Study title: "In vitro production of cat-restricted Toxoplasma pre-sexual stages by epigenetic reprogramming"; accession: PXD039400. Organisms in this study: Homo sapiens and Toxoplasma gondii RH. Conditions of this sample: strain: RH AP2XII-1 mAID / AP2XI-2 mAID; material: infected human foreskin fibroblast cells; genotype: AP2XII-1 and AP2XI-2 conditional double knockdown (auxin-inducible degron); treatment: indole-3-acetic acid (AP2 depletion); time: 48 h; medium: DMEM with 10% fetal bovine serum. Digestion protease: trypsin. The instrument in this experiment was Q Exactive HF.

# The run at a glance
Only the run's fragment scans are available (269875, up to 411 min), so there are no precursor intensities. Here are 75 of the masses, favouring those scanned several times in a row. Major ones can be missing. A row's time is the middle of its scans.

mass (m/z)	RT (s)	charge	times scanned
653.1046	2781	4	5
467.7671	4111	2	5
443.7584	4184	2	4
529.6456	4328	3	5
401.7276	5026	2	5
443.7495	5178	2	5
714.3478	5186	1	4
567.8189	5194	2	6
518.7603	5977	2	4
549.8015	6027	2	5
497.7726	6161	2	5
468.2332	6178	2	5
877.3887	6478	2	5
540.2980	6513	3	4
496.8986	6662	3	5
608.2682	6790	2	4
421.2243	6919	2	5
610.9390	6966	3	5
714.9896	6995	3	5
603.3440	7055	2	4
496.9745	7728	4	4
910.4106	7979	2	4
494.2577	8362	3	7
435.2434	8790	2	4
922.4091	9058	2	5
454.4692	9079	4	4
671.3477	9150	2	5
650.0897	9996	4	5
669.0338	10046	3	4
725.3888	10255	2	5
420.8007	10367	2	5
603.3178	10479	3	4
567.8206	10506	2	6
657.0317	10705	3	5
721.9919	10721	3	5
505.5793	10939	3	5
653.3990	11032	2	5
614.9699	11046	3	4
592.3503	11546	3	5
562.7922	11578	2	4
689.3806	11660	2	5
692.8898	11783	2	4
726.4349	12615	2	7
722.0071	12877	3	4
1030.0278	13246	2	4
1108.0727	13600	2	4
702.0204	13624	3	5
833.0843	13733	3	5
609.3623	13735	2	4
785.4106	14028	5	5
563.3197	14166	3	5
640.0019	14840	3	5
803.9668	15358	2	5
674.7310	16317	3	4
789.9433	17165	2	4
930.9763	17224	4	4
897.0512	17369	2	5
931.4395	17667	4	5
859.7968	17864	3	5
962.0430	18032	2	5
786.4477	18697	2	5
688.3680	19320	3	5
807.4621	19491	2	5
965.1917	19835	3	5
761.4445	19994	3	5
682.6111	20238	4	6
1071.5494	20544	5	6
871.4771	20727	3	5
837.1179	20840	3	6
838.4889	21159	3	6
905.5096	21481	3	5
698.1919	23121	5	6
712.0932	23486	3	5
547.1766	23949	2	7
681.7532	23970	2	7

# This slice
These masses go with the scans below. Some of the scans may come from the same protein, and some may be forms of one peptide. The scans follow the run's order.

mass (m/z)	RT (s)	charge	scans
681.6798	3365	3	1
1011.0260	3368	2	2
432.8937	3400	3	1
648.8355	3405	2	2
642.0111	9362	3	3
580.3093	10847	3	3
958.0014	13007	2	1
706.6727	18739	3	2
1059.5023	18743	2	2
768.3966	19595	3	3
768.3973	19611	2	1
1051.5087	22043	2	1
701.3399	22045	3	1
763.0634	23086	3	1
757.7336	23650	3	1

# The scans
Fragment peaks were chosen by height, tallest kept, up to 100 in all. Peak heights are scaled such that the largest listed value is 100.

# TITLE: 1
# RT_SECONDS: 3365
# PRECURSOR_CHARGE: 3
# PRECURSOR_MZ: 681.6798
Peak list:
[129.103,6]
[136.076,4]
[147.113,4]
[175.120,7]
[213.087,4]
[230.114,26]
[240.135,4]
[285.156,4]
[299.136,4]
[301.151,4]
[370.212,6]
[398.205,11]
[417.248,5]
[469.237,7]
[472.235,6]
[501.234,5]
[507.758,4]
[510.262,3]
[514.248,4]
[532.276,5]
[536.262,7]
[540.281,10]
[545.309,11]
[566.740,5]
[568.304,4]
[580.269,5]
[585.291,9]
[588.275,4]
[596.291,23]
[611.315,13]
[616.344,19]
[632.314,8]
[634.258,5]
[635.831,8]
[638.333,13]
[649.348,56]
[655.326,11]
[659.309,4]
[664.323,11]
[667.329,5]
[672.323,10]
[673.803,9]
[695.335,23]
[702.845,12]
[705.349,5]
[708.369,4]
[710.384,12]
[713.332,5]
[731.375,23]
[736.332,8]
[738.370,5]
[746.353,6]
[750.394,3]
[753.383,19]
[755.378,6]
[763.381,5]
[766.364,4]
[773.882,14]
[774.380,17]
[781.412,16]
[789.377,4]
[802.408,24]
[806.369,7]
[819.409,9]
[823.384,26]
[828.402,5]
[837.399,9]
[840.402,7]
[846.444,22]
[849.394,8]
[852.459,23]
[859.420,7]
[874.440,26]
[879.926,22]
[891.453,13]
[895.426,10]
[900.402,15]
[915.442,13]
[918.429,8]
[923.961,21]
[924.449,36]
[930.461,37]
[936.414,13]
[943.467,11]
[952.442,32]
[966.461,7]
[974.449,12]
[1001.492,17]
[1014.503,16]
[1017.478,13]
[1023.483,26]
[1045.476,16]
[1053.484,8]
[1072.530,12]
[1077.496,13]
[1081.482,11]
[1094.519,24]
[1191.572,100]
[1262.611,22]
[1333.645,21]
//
Fragment ions: no ion series assigned
Rank 1: not identified

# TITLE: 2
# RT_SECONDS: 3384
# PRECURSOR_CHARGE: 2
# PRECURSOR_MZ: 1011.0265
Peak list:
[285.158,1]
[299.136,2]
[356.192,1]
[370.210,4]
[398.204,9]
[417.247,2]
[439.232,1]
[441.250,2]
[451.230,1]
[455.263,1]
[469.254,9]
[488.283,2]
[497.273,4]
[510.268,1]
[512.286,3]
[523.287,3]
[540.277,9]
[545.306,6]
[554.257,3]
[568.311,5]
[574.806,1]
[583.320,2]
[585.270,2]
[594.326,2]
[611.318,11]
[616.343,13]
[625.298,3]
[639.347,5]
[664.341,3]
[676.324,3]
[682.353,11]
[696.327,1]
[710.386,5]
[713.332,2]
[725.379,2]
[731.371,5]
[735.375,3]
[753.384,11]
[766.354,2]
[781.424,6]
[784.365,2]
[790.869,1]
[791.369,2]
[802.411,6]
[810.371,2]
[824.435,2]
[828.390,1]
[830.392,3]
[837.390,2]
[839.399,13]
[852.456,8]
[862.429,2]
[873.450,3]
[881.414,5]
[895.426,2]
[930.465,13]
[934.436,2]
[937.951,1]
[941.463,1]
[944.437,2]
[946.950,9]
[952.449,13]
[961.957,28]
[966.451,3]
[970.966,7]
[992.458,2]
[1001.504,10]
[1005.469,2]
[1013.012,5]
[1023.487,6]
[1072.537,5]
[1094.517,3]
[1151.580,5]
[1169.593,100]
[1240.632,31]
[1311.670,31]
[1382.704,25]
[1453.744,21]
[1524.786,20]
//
Fragment ions: y5 = 417.247; y6 = 488.283; y7 = 545.306; y8 = 616.343; y9 = 731.371; y10 = 802.411; y11 = 873.450; y12 = 930.465; y13 = 1001.504; y14 = 1072.537; y15 = 1169.593; y16 = 1240.632; y17 = 1311.670; y18 = 1382.704; y19 = 1453.744; y20 = 1524.786; b5 = 398.204; b6 = 497.273; b7 = 568.311; b8 = 639.347; b9 = 710.386; b10 = 781.424; b11 = 852.456; y15-H2O = 1151.580; a5 = 370.210; int. GGVA = 285.158; int. PSGG = 299.136; int. PAAGAA = 439.232
Rank 1: VPSGGVAAAAAPAAGAADAGAGAAAK - near certain, 99%
From: 60S acidic ribosomal protein P2, putative (BN1205_093870, B9PJK1, Toxoplasma gondii)

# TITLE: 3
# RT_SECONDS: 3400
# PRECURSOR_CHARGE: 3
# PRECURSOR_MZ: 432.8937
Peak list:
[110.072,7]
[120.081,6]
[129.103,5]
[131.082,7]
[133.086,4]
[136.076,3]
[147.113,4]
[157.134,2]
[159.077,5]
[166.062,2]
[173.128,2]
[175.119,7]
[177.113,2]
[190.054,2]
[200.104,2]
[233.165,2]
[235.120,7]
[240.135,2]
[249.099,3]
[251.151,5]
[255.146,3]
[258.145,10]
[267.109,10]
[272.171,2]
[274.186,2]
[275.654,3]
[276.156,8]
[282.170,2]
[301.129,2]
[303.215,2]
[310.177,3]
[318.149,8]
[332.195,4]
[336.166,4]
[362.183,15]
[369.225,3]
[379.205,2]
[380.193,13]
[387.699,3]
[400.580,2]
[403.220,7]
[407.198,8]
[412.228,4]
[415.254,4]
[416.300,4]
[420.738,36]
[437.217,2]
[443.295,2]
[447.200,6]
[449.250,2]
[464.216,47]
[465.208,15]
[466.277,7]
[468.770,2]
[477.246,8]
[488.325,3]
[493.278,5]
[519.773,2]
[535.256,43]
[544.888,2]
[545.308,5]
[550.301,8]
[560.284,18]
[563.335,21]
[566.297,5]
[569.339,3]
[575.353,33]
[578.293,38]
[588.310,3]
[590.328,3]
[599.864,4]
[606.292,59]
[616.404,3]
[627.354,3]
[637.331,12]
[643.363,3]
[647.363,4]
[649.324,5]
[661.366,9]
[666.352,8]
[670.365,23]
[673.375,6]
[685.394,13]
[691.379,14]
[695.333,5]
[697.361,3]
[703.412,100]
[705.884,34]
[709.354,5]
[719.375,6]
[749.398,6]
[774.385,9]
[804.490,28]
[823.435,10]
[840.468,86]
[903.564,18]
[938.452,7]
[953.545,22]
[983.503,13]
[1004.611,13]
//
Fragment ions: y1 = 147.113; y2 = 276.156; y3 = 407.198; y4 = 464.216; y5 = 535.256; y6 = 606.292; y7 = 719.375; b3 = 336.166; b4 = 465.208; b5 = 578.293; b6 = 691.379; y1-H2O = 129.103; y2-H2O = 258.145; b4-H2O = 447.200; b5-H2O = 560.284; a4 = 437.217; a5 = 550.301; int. AAG = 200.104; int. HEL-H2O = 362.183; int. HEL = 380.193; int. PHEL = 477.246; int. HELI = 493.278; int. PHELI = 590.328; int. PHELIA = 661.366; imm H = 110.072
Rank 1: TPHELIAAGMEK - near certain, 99%
From: 60S acidic ribosomal protein P2, putative (BN1205_093870, B9PJK1, Toxoplasma gondii)

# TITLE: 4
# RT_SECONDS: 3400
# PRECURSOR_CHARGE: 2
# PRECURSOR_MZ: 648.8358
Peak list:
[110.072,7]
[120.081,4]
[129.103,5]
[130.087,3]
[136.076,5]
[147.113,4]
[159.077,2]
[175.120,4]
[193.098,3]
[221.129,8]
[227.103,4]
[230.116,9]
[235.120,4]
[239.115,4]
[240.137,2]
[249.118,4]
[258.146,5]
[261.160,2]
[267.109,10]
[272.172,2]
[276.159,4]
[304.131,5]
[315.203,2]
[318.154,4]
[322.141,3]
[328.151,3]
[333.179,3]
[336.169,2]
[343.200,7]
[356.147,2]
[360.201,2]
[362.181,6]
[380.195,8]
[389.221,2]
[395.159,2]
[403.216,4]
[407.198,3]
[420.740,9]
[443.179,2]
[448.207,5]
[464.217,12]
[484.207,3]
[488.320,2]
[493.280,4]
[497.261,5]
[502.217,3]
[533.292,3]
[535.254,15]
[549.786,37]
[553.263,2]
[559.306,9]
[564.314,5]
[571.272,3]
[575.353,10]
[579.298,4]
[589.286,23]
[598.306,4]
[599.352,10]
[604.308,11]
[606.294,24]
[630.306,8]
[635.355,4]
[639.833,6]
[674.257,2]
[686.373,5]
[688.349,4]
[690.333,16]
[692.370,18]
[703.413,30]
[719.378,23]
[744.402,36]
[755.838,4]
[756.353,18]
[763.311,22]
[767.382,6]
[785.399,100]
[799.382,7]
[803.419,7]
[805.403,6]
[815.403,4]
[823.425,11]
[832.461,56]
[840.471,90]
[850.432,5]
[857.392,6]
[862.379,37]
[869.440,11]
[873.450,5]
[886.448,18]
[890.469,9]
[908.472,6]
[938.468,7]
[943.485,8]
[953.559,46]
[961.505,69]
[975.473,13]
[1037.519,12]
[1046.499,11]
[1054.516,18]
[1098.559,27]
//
The same neutral mass as scan 3, in a different charge state and at about the same time. Recurring here: that scan's b3, y1, y2, y3, y4, y5, y6 and y7.
Fragment ions: y1 = 147.113; y2 = 276.159; y3 = 407.198; y4 = 464.217; y5 = 535.254; y6 = 606.294; y7 = 719.378; y8 = 832.461; y9 = 961.505; y10 = 1098.559; y10++ = 549.786; y11++ = 598.306; b3 = 336.169; b9 = 890.469; y1-H2O = 129.103; y1-NH3 = 130.087; y2-H2O = 258.146; y9-H2O = 943.485; b3-H2O = 318.154; b7-H2O = 744.402; parent-H2O++ = 639.833; int. HEL-H2O = 362.181; int. HEL = 380.195; int. HELI = 493.280; imm H = 110.072
Rank 1: TPHELIAAGMEK - near certain, 99%
From: 60S acidic ribosomal protein P2, putative (BN1205_093870, B9PJK1, Toxoplasma gondii)
Another precursor seems to contribute: SAALIHQSTLVR [z=2] - b2 = 159.077; y1 = 175.120; b3 = 230.116; b4 = 343.200; y4 = 488.320; y5 = 575.353; y6 = 703.413; y7 = 840.471; y8 = 953.559

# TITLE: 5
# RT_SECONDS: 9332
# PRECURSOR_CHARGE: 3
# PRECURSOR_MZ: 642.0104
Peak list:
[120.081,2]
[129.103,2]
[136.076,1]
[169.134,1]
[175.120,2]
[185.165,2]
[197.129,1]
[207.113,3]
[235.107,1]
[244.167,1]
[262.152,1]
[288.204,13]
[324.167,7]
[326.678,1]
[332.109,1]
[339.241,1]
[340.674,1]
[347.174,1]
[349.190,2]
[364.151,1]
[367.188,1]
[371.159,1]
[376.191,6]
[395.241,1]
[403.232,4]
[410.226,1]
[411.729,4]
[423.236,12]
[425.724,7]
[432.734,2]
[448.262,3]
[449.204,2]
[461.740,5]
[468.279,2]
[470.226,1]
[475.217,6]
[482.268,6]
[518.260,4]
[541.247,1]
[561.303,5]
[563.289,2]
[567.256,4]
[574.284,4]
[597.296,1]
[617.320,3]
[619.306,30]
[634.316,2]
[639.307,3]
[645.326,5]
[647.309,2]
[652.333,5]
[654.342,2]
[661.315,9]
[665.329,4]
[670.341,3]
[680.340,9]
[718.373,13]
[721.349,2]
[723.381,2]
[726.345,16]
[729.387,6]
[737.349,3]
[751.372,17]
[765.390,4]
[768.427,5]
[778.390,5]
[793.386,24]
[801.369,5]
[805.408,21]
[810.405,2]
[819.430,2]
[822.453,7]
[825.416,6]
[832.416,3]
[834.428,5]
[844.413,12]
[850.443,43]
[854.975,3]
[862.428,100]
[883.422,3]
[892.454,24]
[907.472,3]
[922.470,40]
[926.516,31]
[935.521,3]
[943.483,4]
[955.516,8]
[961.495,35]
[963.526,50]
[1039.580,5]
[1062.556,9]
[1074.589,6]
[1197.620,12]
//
Fragment ions: y1 = 175.120; y2 = 288.204; y3 = 403.232; y4 = 518.260; y5 = 619.306; y6 = 718.373; y7 = 805.408; y8 = 862.428; y9 = 961.495; y10 = 1074.589; b5 = 567.256; b6 = 680.340; b6++ = 340.674; b7 = 751.372; b7++ = 376.191; b8 = 850.443; b8++ = 425.724; b9 = 963.526; b9++ = 482.268; y8-H2O = 844.413; y9-H2O = 943.483; b7-H2O++ = 367.188; b16-NH3++ = 810.405; a7 = 723.381; a8 = 822.453; int. TDD = 332.109
Rank 1: GKEDHIAVLVGSVTDDIR - near certain, 99%
From: 60S ribosomal protein L18, putative (BN1205_007800, B6KV50, Toxoplasma gondii)
Another precursor seems to contribute: SVHVPSGEVLPVYDVAMK [z=3] - b3 = 324.167; y3 = 349.190; b4 = 423.236; y4 = 448.262; y5 = 563.289; b8 = 793.386; y7 = 825.416; b9 = 892.454; y8 = 922.470

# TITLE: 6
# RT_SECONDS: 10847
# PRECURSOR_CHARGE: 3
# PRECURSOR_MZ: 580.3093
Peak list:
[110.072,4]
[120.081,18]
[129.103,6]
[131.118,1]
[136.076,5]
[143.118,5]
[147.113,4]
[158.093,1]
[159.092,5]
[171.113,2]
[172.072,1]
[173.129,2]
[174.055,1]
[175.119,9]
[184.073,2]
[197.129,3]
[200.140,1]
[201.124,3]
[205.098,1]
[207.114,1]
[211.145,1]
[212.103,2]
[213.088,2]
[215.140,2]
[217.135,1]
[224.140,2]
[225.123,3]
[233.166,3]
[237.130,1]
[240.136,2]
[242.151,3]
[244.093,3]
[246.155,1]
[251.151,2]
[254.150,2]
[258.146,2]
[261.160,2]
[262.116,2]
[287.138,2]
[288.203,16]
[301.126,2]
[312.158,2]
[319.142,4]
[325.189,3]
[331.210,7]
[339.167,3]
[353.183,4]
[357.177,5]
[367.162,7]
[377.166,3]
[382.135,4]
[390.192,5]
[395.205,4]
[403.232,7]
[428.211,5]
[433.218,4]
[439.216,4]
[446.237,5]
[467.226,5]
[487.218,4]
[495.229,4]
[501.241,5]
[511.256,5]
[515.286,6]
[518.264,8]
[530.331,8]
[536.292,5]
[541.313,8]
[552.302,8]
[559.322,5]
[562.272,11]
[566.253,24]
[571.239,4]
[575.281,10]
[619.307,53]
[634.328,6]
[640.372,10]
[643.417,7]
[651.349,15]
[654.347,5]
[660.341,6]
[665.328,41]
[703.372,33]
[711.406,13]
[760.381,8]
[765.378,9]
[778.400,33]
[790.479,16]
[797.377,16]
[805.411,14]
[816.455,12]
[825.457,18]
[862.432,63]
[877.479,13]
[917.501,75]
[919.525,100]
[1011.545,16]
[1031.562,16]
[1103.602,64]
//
Compared with scan 5, this peptide measures about 185.10 Da lighter. The peaks in common include scan 5's y1, y2, y3, y4, y5, y7 and y8. Moved by the same mass: that scan's b6 to 495.229 (b4 here), b8 to 665.328 (b6 here).
Fragment ions: y1 = 175.119; y2 = 288.203; y3 = 403.232; y4 = 518.264; y5 = 619.307; y7 = 805.411; y8 = 862.432; b3 = 382.135; b4 = 495.229; b5 = 566.253; b6 = 665.328; b7 = 778.400; b8 = 877.479; y1-NH3 = 158.093; a4 = 467.226; imm H = 110.072
Rank 1: EDHIAVLVGSVTDDIR - very likely, 95%
From: 60S ribosomal protein L18, putative (BN1205_007800, B6KV50, Toxoplasma gondii)

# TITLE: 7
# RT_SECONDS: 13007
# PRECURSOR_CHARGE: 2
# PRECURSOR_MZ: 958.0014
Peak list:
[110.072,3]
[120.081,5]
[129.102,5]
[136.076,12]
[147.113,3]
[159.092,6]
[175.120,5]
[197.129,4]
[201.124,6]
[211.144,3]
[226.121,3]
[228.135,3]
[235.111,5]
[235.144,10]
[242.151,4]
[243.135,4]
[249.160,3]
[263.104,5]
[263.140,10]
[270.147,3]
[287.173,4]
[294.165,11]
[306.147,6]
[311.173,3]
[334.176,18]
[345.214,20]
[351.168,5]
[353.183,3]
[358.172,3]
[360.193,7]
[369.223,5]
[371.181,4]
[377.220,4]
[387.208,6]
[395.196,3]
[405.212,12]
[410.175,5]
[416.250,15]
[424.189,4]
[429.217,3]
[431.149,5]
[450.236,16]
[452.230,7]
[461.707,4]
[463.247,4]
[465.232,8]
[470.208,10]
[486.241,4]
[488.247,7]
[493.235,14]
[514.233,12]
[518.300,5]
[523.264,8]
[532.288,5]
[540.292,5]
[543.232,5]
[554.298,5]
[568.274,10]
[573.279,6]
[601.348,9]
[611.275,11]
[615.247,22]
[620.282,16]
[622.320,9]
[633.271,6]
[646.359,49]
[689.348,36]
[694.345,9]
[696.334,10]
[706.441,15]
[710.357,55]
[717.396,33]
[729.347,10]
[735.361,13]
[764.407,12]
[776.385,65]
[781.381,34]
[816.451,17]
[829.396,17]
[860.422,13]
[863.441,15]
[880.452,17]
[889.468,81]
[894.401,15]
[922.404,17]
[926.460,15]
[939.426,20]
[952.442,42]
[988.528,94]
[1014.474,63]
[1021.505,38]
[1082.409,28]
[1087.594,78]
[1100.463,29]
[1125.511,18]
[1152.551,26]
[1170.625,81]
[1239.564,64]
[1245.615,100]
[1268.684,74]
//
Fragment ions: y1 = 147.113; y3 = 345.214; y4 = 416.250; y7 = 689.348; y8 = 776.385; y9 = 889.468; y10 = 988.528; y11 = 1087.594; b2 = 263.140; b3 = 334.176; b4 = 405.212; b5 = 568.274; y1-H2O = 129.102; b4-H2O = 387.208; a2 = 235.144; a4 = 377.220; int. VAA = 242.151; int. APT = 270.147; int. AAY = 306.147; int. YLM[+15.9949] = 424.189; imm Y = 136.076
Rank 1: YVAAYLM[+15.9949]VVLSGTDAPTK - near certain, 99%
From: 60S acidic ribosomal protein P2, putative (BN1205_093870, B9PJK1, Toxoplasma gondii)

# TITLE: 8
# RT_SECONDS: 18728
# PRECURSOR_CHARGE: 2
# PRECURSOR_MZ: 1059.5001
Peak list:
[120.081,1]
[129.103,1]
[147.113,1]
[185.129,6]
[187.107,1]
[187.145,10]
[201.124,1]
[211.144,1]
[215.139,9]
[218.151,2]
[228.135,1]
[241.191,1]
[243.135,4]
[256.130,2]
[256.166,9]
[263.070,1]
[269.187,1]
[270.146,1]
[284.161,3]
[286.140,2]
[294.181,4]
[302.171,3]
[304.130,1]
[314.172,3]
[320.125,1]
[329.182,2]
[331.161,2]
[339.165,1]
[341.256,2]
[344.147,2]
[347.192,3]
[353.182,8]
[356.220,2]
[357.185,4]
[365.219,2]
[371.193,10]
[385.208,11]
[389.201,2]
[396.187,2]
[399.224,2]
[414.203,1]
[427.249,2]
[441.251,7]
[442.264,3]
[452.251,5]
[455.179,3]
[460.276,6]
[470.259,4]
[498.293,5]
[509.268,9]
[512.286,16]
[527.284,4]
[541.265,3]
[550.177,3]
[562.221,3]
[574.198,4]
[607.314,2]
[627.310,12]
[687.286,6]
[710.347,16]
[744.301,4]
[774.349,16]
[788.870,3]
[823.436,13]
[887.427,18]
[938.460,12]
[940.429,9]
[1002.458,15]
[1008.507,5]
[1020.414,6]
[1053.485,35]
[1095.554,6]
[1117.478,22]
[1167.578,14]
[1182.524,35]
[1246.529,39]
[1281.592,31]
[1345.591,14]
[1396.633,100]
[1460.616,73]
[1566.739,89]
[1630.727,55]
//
Fragment ions: y1 = 147.113; y2 = 294.181; y3 = 441.251; y4 = 512.286; y5 = 627.310; y6 = 774.349; y7 = 887.427; y8 = 1002.458; y9 = 1117.478; y10 = 1246.529; y11 = 1345.591; y12 = 1460.616; y14 = 1630.727; b2 = 215.139; b3 = 302.171; b4 = 389.201; y1-H2O = 129.103; y6-CH4SO = 710.347; y7-CH4SO = 823.436; y8-CH4SO = 938.460; y9-CH4SO = 1053.485; y10-CH4SO = 1182.524; y11-CH4SO = 1281.592; y12-CH4SO = 1396.633; y14-CH4SO = 1566.739; b3-H2O = 284.161; b4-H2O = 371.193; b5-H2O = 470.259; b6-H2O = 527.284; a2 = 187.145; int. GID = 286.140; int. SSVG = 331.161; int. DVE = 344.147; int. VGID = 385.208; imm F = 120.081
Rank 1: TLSSVGIDVEDDIM[+15.9949]DAFFK - near certain, 99%
From: 60S acidic ribosomal protein P2, putative (BN1205_093870, B9PJK1, Toxoplasma gondii)
Another precursor seems to contribute: IAALEIDDFGDTSTLVNSHC[+57.0215]LESLIIEAK [z=3] - b2 = 185.129; y2 = 218.151; b3 = 256.166; y3 = 347.192; y4 = 460.276; b5 = 498.293

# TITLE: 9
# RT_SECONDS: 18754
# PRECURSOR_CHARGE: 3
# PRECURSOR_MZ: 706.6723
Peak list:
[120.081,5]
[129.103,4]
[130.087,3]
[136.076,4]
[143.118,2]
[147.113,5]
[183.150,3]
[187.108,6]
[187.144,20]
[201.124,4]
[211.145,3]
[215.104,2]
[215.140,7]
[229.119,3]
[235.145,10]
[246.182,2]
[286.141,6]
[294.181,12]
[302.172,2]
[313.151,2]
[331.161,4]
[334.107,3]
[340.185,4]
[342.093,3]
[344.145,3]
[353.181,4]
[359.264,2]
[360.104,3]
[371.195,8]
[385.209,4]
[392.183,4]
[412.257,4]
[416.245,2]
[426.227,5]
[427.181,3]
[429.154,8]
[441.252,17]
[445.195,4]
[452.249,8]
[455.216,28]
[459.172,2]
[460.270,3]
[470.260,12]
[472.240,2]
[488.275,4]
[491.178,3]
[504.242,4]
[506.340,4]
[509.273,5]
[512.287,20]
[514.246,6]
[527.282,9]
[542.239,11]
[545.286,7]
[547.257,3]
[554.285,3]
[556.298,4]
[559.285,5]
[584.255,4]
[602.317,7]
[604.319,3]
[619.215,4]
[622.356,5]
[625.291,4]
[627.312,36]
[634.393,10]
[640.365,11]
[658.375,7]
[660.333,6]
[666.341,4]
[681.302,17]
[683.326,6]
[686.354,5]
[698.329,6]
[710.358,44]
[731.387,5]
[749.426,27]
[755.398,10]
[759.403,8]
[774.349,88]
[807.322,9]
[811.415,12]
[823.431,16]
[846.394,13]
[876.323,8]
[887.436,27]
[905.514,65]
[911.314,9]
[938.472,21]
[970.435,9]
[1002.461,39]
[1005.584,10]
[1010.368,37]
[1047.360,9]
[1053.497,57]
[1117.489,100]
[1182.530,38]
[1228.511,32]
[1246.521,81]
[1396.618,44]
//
The same neutral mass as scan 8, in a different charge state and at about the same time. The peaks in common include that scan's y3, y4, y5, y6, y7, y8, y9 and y10.
Fragment ions: y1 = 147.113; y2 = 294.181; y3 = 441.252; y4 = 512.287; y5 = 627.312; y6 = 774.349; y7 = 887.436; y8 = 1002.461; y9 = 1117.489; y10 = 1246.521; b2 = 215.140; b3 = 302.172; b5 = 488.275; b7 = 658.375; y1-H2O = 129.103; y1-NH3 = 130.087; y7-CH4SO = 823.431; y9-CH4SO = 1053.497; y10-CH4SO = 1182.530; y10-H2O = 1228.511; b4-H2O = 371.195; b5-H2O = 470.260; b6-H2O = 527.282; b7-H2O = 640.365; b8-H2O = 755.398; a2 = 187.144; int. SV = 187.108; int. LS = 201.124; int. DV = 215.104; int. ID = 229.119; int. GID = 286.141; int. SSVG = 331.161; int. M[+15.9949]DA = 334.107; int. EDD-H2O = 342.093; int. DVE = 344.145; int. EDD = 360.104; int. VGID = 385.209; int. DVED = 459.172; int. DDIM[+15.9949] = 491.178; imm F = 120.081
Rank 1: TLSSVGIDVEDDIM[+15.9949]DAFFK - near certain, 99%
From: 60S acidic ribosomal protein P2, putative (BN1205_093870, B9PJK1, Toxoplasma gondii)

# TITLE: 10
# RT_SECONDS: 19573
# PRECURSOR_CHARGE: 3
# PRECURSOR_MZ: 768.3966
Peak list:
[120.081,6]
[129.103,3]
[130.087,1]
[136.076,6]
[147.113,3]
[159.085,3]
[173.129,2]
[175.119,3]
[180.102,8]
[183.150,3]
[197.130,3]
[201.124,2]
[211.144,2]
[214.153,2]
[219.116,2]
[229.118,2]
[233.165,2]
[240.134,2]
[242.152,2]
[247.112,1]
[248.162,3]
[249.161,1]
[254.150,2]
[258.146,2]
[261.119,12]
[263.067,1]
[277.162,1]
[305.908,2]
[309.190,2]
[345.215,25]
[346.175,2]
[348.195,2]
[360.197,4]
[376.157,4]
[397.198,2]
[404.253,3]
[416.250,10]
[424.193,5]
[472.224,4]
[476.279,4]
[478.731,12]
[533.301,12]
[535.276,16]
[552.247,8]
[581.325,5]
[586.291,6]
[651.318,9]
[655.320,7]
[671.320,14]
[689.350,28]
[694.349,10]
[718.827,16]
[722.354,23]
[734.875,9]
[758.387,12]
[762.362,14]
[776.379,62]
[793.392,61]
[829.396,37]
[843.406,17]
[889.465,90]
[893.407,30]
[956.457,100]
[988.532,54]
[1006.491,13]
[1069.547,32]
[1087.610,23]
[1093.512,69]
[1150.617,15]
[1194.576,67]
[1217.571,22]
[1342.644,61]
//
Compared with scan 7, the neutral mass is about 388.18 Da heavier. Shared peaks include scan 7's y1, y3, y4, y7, y8, y9, y10 and y11. Shifted by that mass: that scan's b2 to 651.318 (b5 here), b3 to 722.354 (b6 here), b4 to 793.392 (b7 here), b5 to 956.457 (b8 here).
Fragment ions: y1 = 147.113; y2 = 248.162; y3 = 345.215; y4 = 416.250; y7 = 689.350; y8 = 776.379; y9 = 889.465; y10 = 988.532; y11 = 1087.610; b4 = 552.247; b5 = 651.318; b6 = 722.354; b7 = 793.392; b7++ = 397.198; b8 = 956.457; b8++ = 478.731; b9 = 1069.547; b9++ = 535.276; y1-H2O = 129.103; y1-NH3 = 130.087; int. LS-CO = 173.129; int. LS = 201.124; int. M[+15.9949]V-CO = 219.116; int. LSG-H2O = 240.134; int. VAA = 242.152; int. M[+15.9949]V = 247.112; int. LSG = 258.146; int. AYL = 348.195; int. LM[+15.9949]V = 360.197; int. YLM[+15.9949] = 424.193; imm Y = 136.076
Rank 1: [+42.0106]-AM[+15.9949]KYVAAYLM[+15.9949]VVLSGTDAPTK - near certain, 99%
From: 60S acidic ribosomal protein P2, putative (BN1205_093870, B9PJK1, Toxoplasma gondii)

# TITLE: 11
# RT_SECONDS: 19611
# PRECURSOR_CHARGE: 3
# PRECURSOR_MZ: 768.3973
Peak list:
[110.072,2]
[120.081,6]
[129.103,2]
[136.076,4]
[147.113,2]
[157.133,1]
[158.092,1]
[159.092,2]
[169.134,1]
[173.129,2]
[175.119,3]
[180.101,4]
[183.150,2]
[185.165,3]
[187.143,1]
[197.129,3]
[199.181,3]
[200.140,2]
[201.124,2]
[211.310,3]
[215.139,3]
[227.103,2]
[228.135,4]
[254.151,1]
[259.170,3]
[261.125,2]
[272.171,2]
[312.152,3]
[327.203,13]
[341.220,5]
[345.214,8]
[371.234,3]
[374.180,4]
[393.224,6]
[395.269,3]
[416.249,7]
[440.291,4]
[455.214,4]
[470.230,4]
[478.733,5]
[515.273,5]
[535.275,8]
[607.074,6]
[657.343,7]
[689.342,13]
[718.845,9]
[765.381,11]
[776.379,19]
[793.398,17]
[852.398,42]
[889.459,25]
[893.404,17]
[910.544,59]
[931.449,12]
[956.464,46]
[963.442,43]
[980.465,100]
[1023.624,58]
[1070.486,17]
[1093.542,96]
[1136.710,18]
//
Same precursor as scan 10. Shared peaks include scan 10's b8++, b9++, y1, y3, y4, y7, y8 and y9.
Fragment ions: y1 = 147.113; y3 = 345.214; y4 = 416.249; y7 = 689.342; y8 = 776.379; y9 = 889.459; b7 = 793.398; b8 = 956.464; b8++ = 478.733; b9++ = 535.275; y1-H2O = 129.103; y3-H2O = 327.203; imm Y = 136.076
Rank 1: [+42.0106]-AM[+15.9949]KYVAAYLM[+15.9949]VVLSGTDAPTK - very likely, 90%
From: 60S acidic ribosomal protein P2, putative (BN1205_093870, B9PJK1, Toxoplasma gondii)

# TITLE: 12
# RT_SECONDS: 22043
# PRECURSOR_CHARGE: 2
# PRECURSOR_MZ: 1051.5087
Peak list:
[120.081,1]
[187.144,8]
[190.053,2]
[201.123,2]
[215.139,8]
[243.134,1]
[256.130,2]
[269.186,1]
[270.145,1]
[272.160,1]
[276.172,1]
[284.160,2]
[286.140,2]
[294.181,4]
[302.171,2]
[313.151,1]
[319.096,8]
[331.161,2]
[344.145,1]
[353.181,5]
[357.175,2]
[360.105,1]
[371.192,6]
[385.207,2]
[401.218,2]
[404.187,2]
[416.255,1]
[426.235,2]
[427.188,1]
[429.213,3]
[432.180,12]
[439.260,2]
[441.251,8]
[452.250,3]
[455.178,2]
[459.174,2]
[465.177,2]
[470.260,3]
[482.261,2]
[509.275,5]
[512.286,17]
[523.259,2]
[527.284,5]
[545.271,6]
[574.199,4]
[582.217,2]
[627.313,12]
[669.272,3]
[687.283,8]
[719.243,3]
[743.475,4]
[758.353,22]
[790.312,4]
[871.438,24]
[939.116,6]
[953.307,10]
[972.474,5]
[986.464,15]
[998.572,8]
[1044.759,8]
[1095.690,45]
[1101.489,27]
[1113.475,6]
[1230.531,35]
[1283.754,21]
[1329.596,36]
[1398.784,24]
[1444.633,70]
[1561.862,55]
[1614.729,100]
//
Against scan 8, the neutral mass is about 15.98 Da lighter. Recurring here: that scan's b2, b3, y2, y3, y4 and y5. Shifted by that mass: scan 8's y6 to 758.353, y7 to 871.438, y8 to 986.464, y9 to 1101.489, y10 to 1230.531.
Fragment ions: y2 = 294.181; y3 = 441.251; y4 = 512.286; y5 = 627.313; y6 = 758.353; y7 = 871.438; y8 = 986.464; y9 = 1101.489; y10 = 1230.531; y11 = 1329.596; y12 = 1444.633; y14 = 1614.729; b2 = 215.139; b3 = 302.171; y2-H2O = 276.172; b3-H2O = 284.160; b4-H2O = 371.192; b5-H2O = 470.260; b6-H2O = 527.284; a2 = 187.144; int. LS = 201.123; int. GID = 286.140; int. SSVG = 331.161; int. DVE = 344.145; int. EDD = 360.105; int. VGID = 385.207; int. DVED = 459.174; int. MDAF = 465.177; imm F = 120.081
Rank 1: TLSSVGIDVEDDIMDAFFK - near certain, 99%
From: 60S acidic ribosomal protein P2, putative (BN1205_093870, B9PJK1, Toxoplasma gondii)

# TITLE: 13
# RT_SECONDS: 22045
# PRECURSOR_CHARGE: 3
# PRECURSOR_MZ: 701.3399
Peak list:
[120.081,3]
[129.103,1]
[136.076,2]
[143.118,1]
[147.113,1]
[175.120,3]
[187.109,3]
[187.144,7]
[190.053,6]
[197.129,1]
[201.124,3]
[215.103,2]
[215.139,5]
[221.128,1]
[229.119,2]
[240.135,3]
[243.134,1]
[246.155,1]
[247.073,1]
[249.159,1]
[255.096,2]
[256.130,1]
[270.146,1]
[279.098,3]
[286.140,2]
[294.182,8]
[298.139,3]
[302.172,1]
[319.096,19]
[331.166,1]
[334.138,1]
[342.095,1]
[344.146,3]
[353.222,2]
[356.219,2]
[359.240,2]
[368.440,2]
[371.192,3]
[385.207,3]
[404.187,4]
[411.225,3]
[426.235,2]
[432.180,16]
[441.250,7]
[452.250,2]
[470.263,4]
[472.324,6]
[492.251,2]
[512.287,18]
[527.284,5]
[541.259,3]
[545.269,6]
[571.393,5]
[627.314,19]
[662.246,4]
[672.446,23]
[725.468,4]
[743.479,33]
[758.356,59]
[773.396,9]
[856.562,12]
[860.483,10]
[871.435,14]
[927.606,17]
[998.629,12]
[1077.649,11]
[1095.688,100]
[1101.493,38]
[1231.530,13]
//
The same neutral mass as scan 12, in a different charge state and at about the same time. Shared peaks include that scan's b3, y2, y3, y4, y5, y6, y7 and y9.
Fragment ions: y1 = 147.113; y2 = 294.182; y3 = 441.250; y3++ = 221.128; y4 = 512.287; y5 = 627.314; y6 = 758.356; y7 = 871.435; y9 = 1101.493; b2 = 215.139; b3 = 302.172; y1-H2O = 129.103; b2-H2O = 197.129; b4-H2O = 371.192; b5-H2O = 470.263; b6-H2O = 527.284; a2 = 187.144; int. GID = 286.140; int. DAF = 334.138; int. DVE = 344.146; int. VGID = 385.207; imm F = 120.081
Rank 1: TLSSVGIDVEDDIMDAFFK - near certain, 99%
From: 60S acidic ribosomal protein P2, putative (BN1205_093870, B9PJK1, Toxoplasma gondii)

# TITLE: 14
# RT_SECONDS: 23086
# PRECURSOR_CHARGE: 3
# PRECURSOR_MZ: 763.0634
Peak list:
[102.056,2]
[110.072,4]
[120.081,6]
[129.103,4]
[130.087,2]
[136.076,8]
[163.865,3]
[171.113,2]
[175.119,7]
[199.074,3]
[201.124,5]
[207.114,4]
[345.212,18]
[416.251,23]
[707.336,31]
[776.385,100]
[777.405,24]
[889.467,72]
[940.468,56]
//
Relative to scan 10, the neutral mass is about 16.00 Da lighter. Shared peaks include that scan's y3, y4, y8 and y9. Moved by the same mass: that scan's b7 to 777.405, b8 to 940.468.
Fragment ions: y3 = 345.212; y4 = 416.251; y8 = 776.385; y9 = 889.467; b7 = 777.405; b8 = 940.468; y1-H2O = 129.103; y1-NH3 = 130.087; int. VA = 171.113; int. LS = 201.124; imm Y = 136.076
Rank 1: [+42.0106]-AMKYVAAYLM[+15.9949]VVLSGTDAPTK - very likely, 90%
From: 60S acidic ribosomal protein P2, putative (BN1205_093870, B9PJK1, Toxoplasma gondii)

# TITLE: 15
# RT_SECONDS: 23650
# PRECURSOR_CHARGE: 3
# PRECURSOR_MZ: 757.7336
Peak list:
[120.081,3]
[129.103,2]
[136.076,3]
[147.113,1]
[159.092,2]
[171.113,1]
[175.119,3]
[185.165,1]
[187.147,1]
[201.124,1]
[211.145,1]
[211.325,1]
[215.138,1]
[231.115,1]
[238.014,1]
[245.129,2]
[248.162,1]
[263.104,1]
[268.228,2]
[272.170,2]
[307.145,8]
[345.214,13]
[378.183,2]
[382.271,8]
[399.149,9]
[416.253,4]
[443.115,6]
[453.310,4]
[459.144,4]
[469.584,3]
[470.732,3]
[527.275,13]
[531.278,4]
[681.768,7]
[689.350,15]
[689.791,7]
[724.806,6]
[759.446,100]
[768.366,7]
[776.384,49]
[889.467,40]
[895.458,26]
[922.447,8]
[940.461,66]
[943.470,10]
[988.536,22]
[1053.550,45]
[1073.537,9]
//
Against scan 14, this peptide measures about 15.99 Da lighter. The peaks in common include that scan's b8, y3, y4, y8 and y9.
Fragment ions: y1 = 147.113; y2 = 248.162; y3 = 345.214; y4 = 416.253; y5 = 531.278; y7 = 689.350; y8 = 776.384; y9 = 889.467; y10 = 988.536; b8 = 940.461; b8++ = 470.732; b9 = 1053.550; b9++ = 527.275; y1-H2O = 129.103; b8-H2O = 922.447; int. VA = 171.113; int. LS = 201.124; int. MV = 231.115; imm Y = 136.076
Rank 1: [+42.0106]-AMKYVAAYLMVVLSGTDAPTK - near certain, 99%
From: 60S acidic ribosomal protein P2, putative (BN1205_093870, B9PJK1, Toxoplasma gondii)

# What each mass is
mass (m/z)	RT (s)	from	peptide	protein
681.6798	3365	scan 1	unlabelled	-
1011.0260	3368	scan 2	VPSGGVAAAAAPAAGAADAGAGAAAK	60S acidic ribosomal protein P2, putative (B9PJK1)
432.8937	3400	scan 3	TPHELIAAGMEK	60S acidic ribosomal protein P2, putative (B9PJK1)
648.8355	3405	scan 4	TPHELIAAGMEK	60S acidic ribosomal protein P2, putative (B9PJK1)
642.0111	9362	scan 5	GKEDHIAVLVGSVTDDIR	60S ribosomal protein L18, putative (B6KV50)
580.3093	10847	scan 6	EDHIAVLVGSVTDDIR	60S ribosomal protein L18, putative (B6KV50)
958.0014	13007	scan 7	YVAAYLM[+15.9949]VVLSGTDAPTK	60S acidic ribosomal protein P2, putative (B9PJK1)
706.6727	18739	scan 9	TLSSVGIDVEDDIM[+15.9949]DAFFK	60S acidic ribosomal protein P2, putative (B9PJK1)
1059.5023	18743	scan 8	TLSSVGIDVEDDIM[+15.9949]DAFFK	60S acidic ribosomal protein P2, putative (B9PJK1)
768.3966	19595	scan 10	[+42.0106]-AM[+15.9949]KYVAAYLM[+15.9949]VVLSGTDAPTK	60S acidic ribosomal protein P2, putative (B9PJK1)
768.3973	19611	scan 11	[+42.0106]-AM[+15.9949]KYVAAYLM[+15.9949]VVLSGTDAPTK	60S acidic ribosomal protein P2, putative (B9PJK1)
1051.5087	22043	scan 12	TLSSVGIDVEDDIMDAFFK	60S acidic ribosomal protein P2, putative (B9PJK1)
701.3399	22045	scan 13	TLSSVGIDVEDDIMDAFFK	60S acidic ribosomal protein P2, putative (B9PJK1)
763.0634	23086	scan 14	[+42.0106]-AMKYVAAYLM[+15.9949]VVLSGTDAPTK	60S acidic ribosomal protein P2, putative (B9PJK1)
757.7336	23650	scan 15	[+42.0106]-AMKYVAAYLMVVLSGTDAPTK	60S acidic ribosomal protein P2, putative (B9PJK1)

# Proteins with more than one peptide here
- Scans 2, 3, 4, 7, 8, 9, 10, 11, 12, 13, 14 and 15: 5 peptides of 60S acidic ribosomal protein P2, putative (BN1205_093870, B9PJK1, Toxoplasma gondii). These scans cover residues 2-22, 28-46, 52-63 and 67-92 of its 113 residues.
- Scans 5 and 6: 2 peptides of 60S ribosomal protein L18, putative (BN1205_007800, B6KV50, Toxoplasma gondii). These scans cover residues 73-90 of its 187 residues.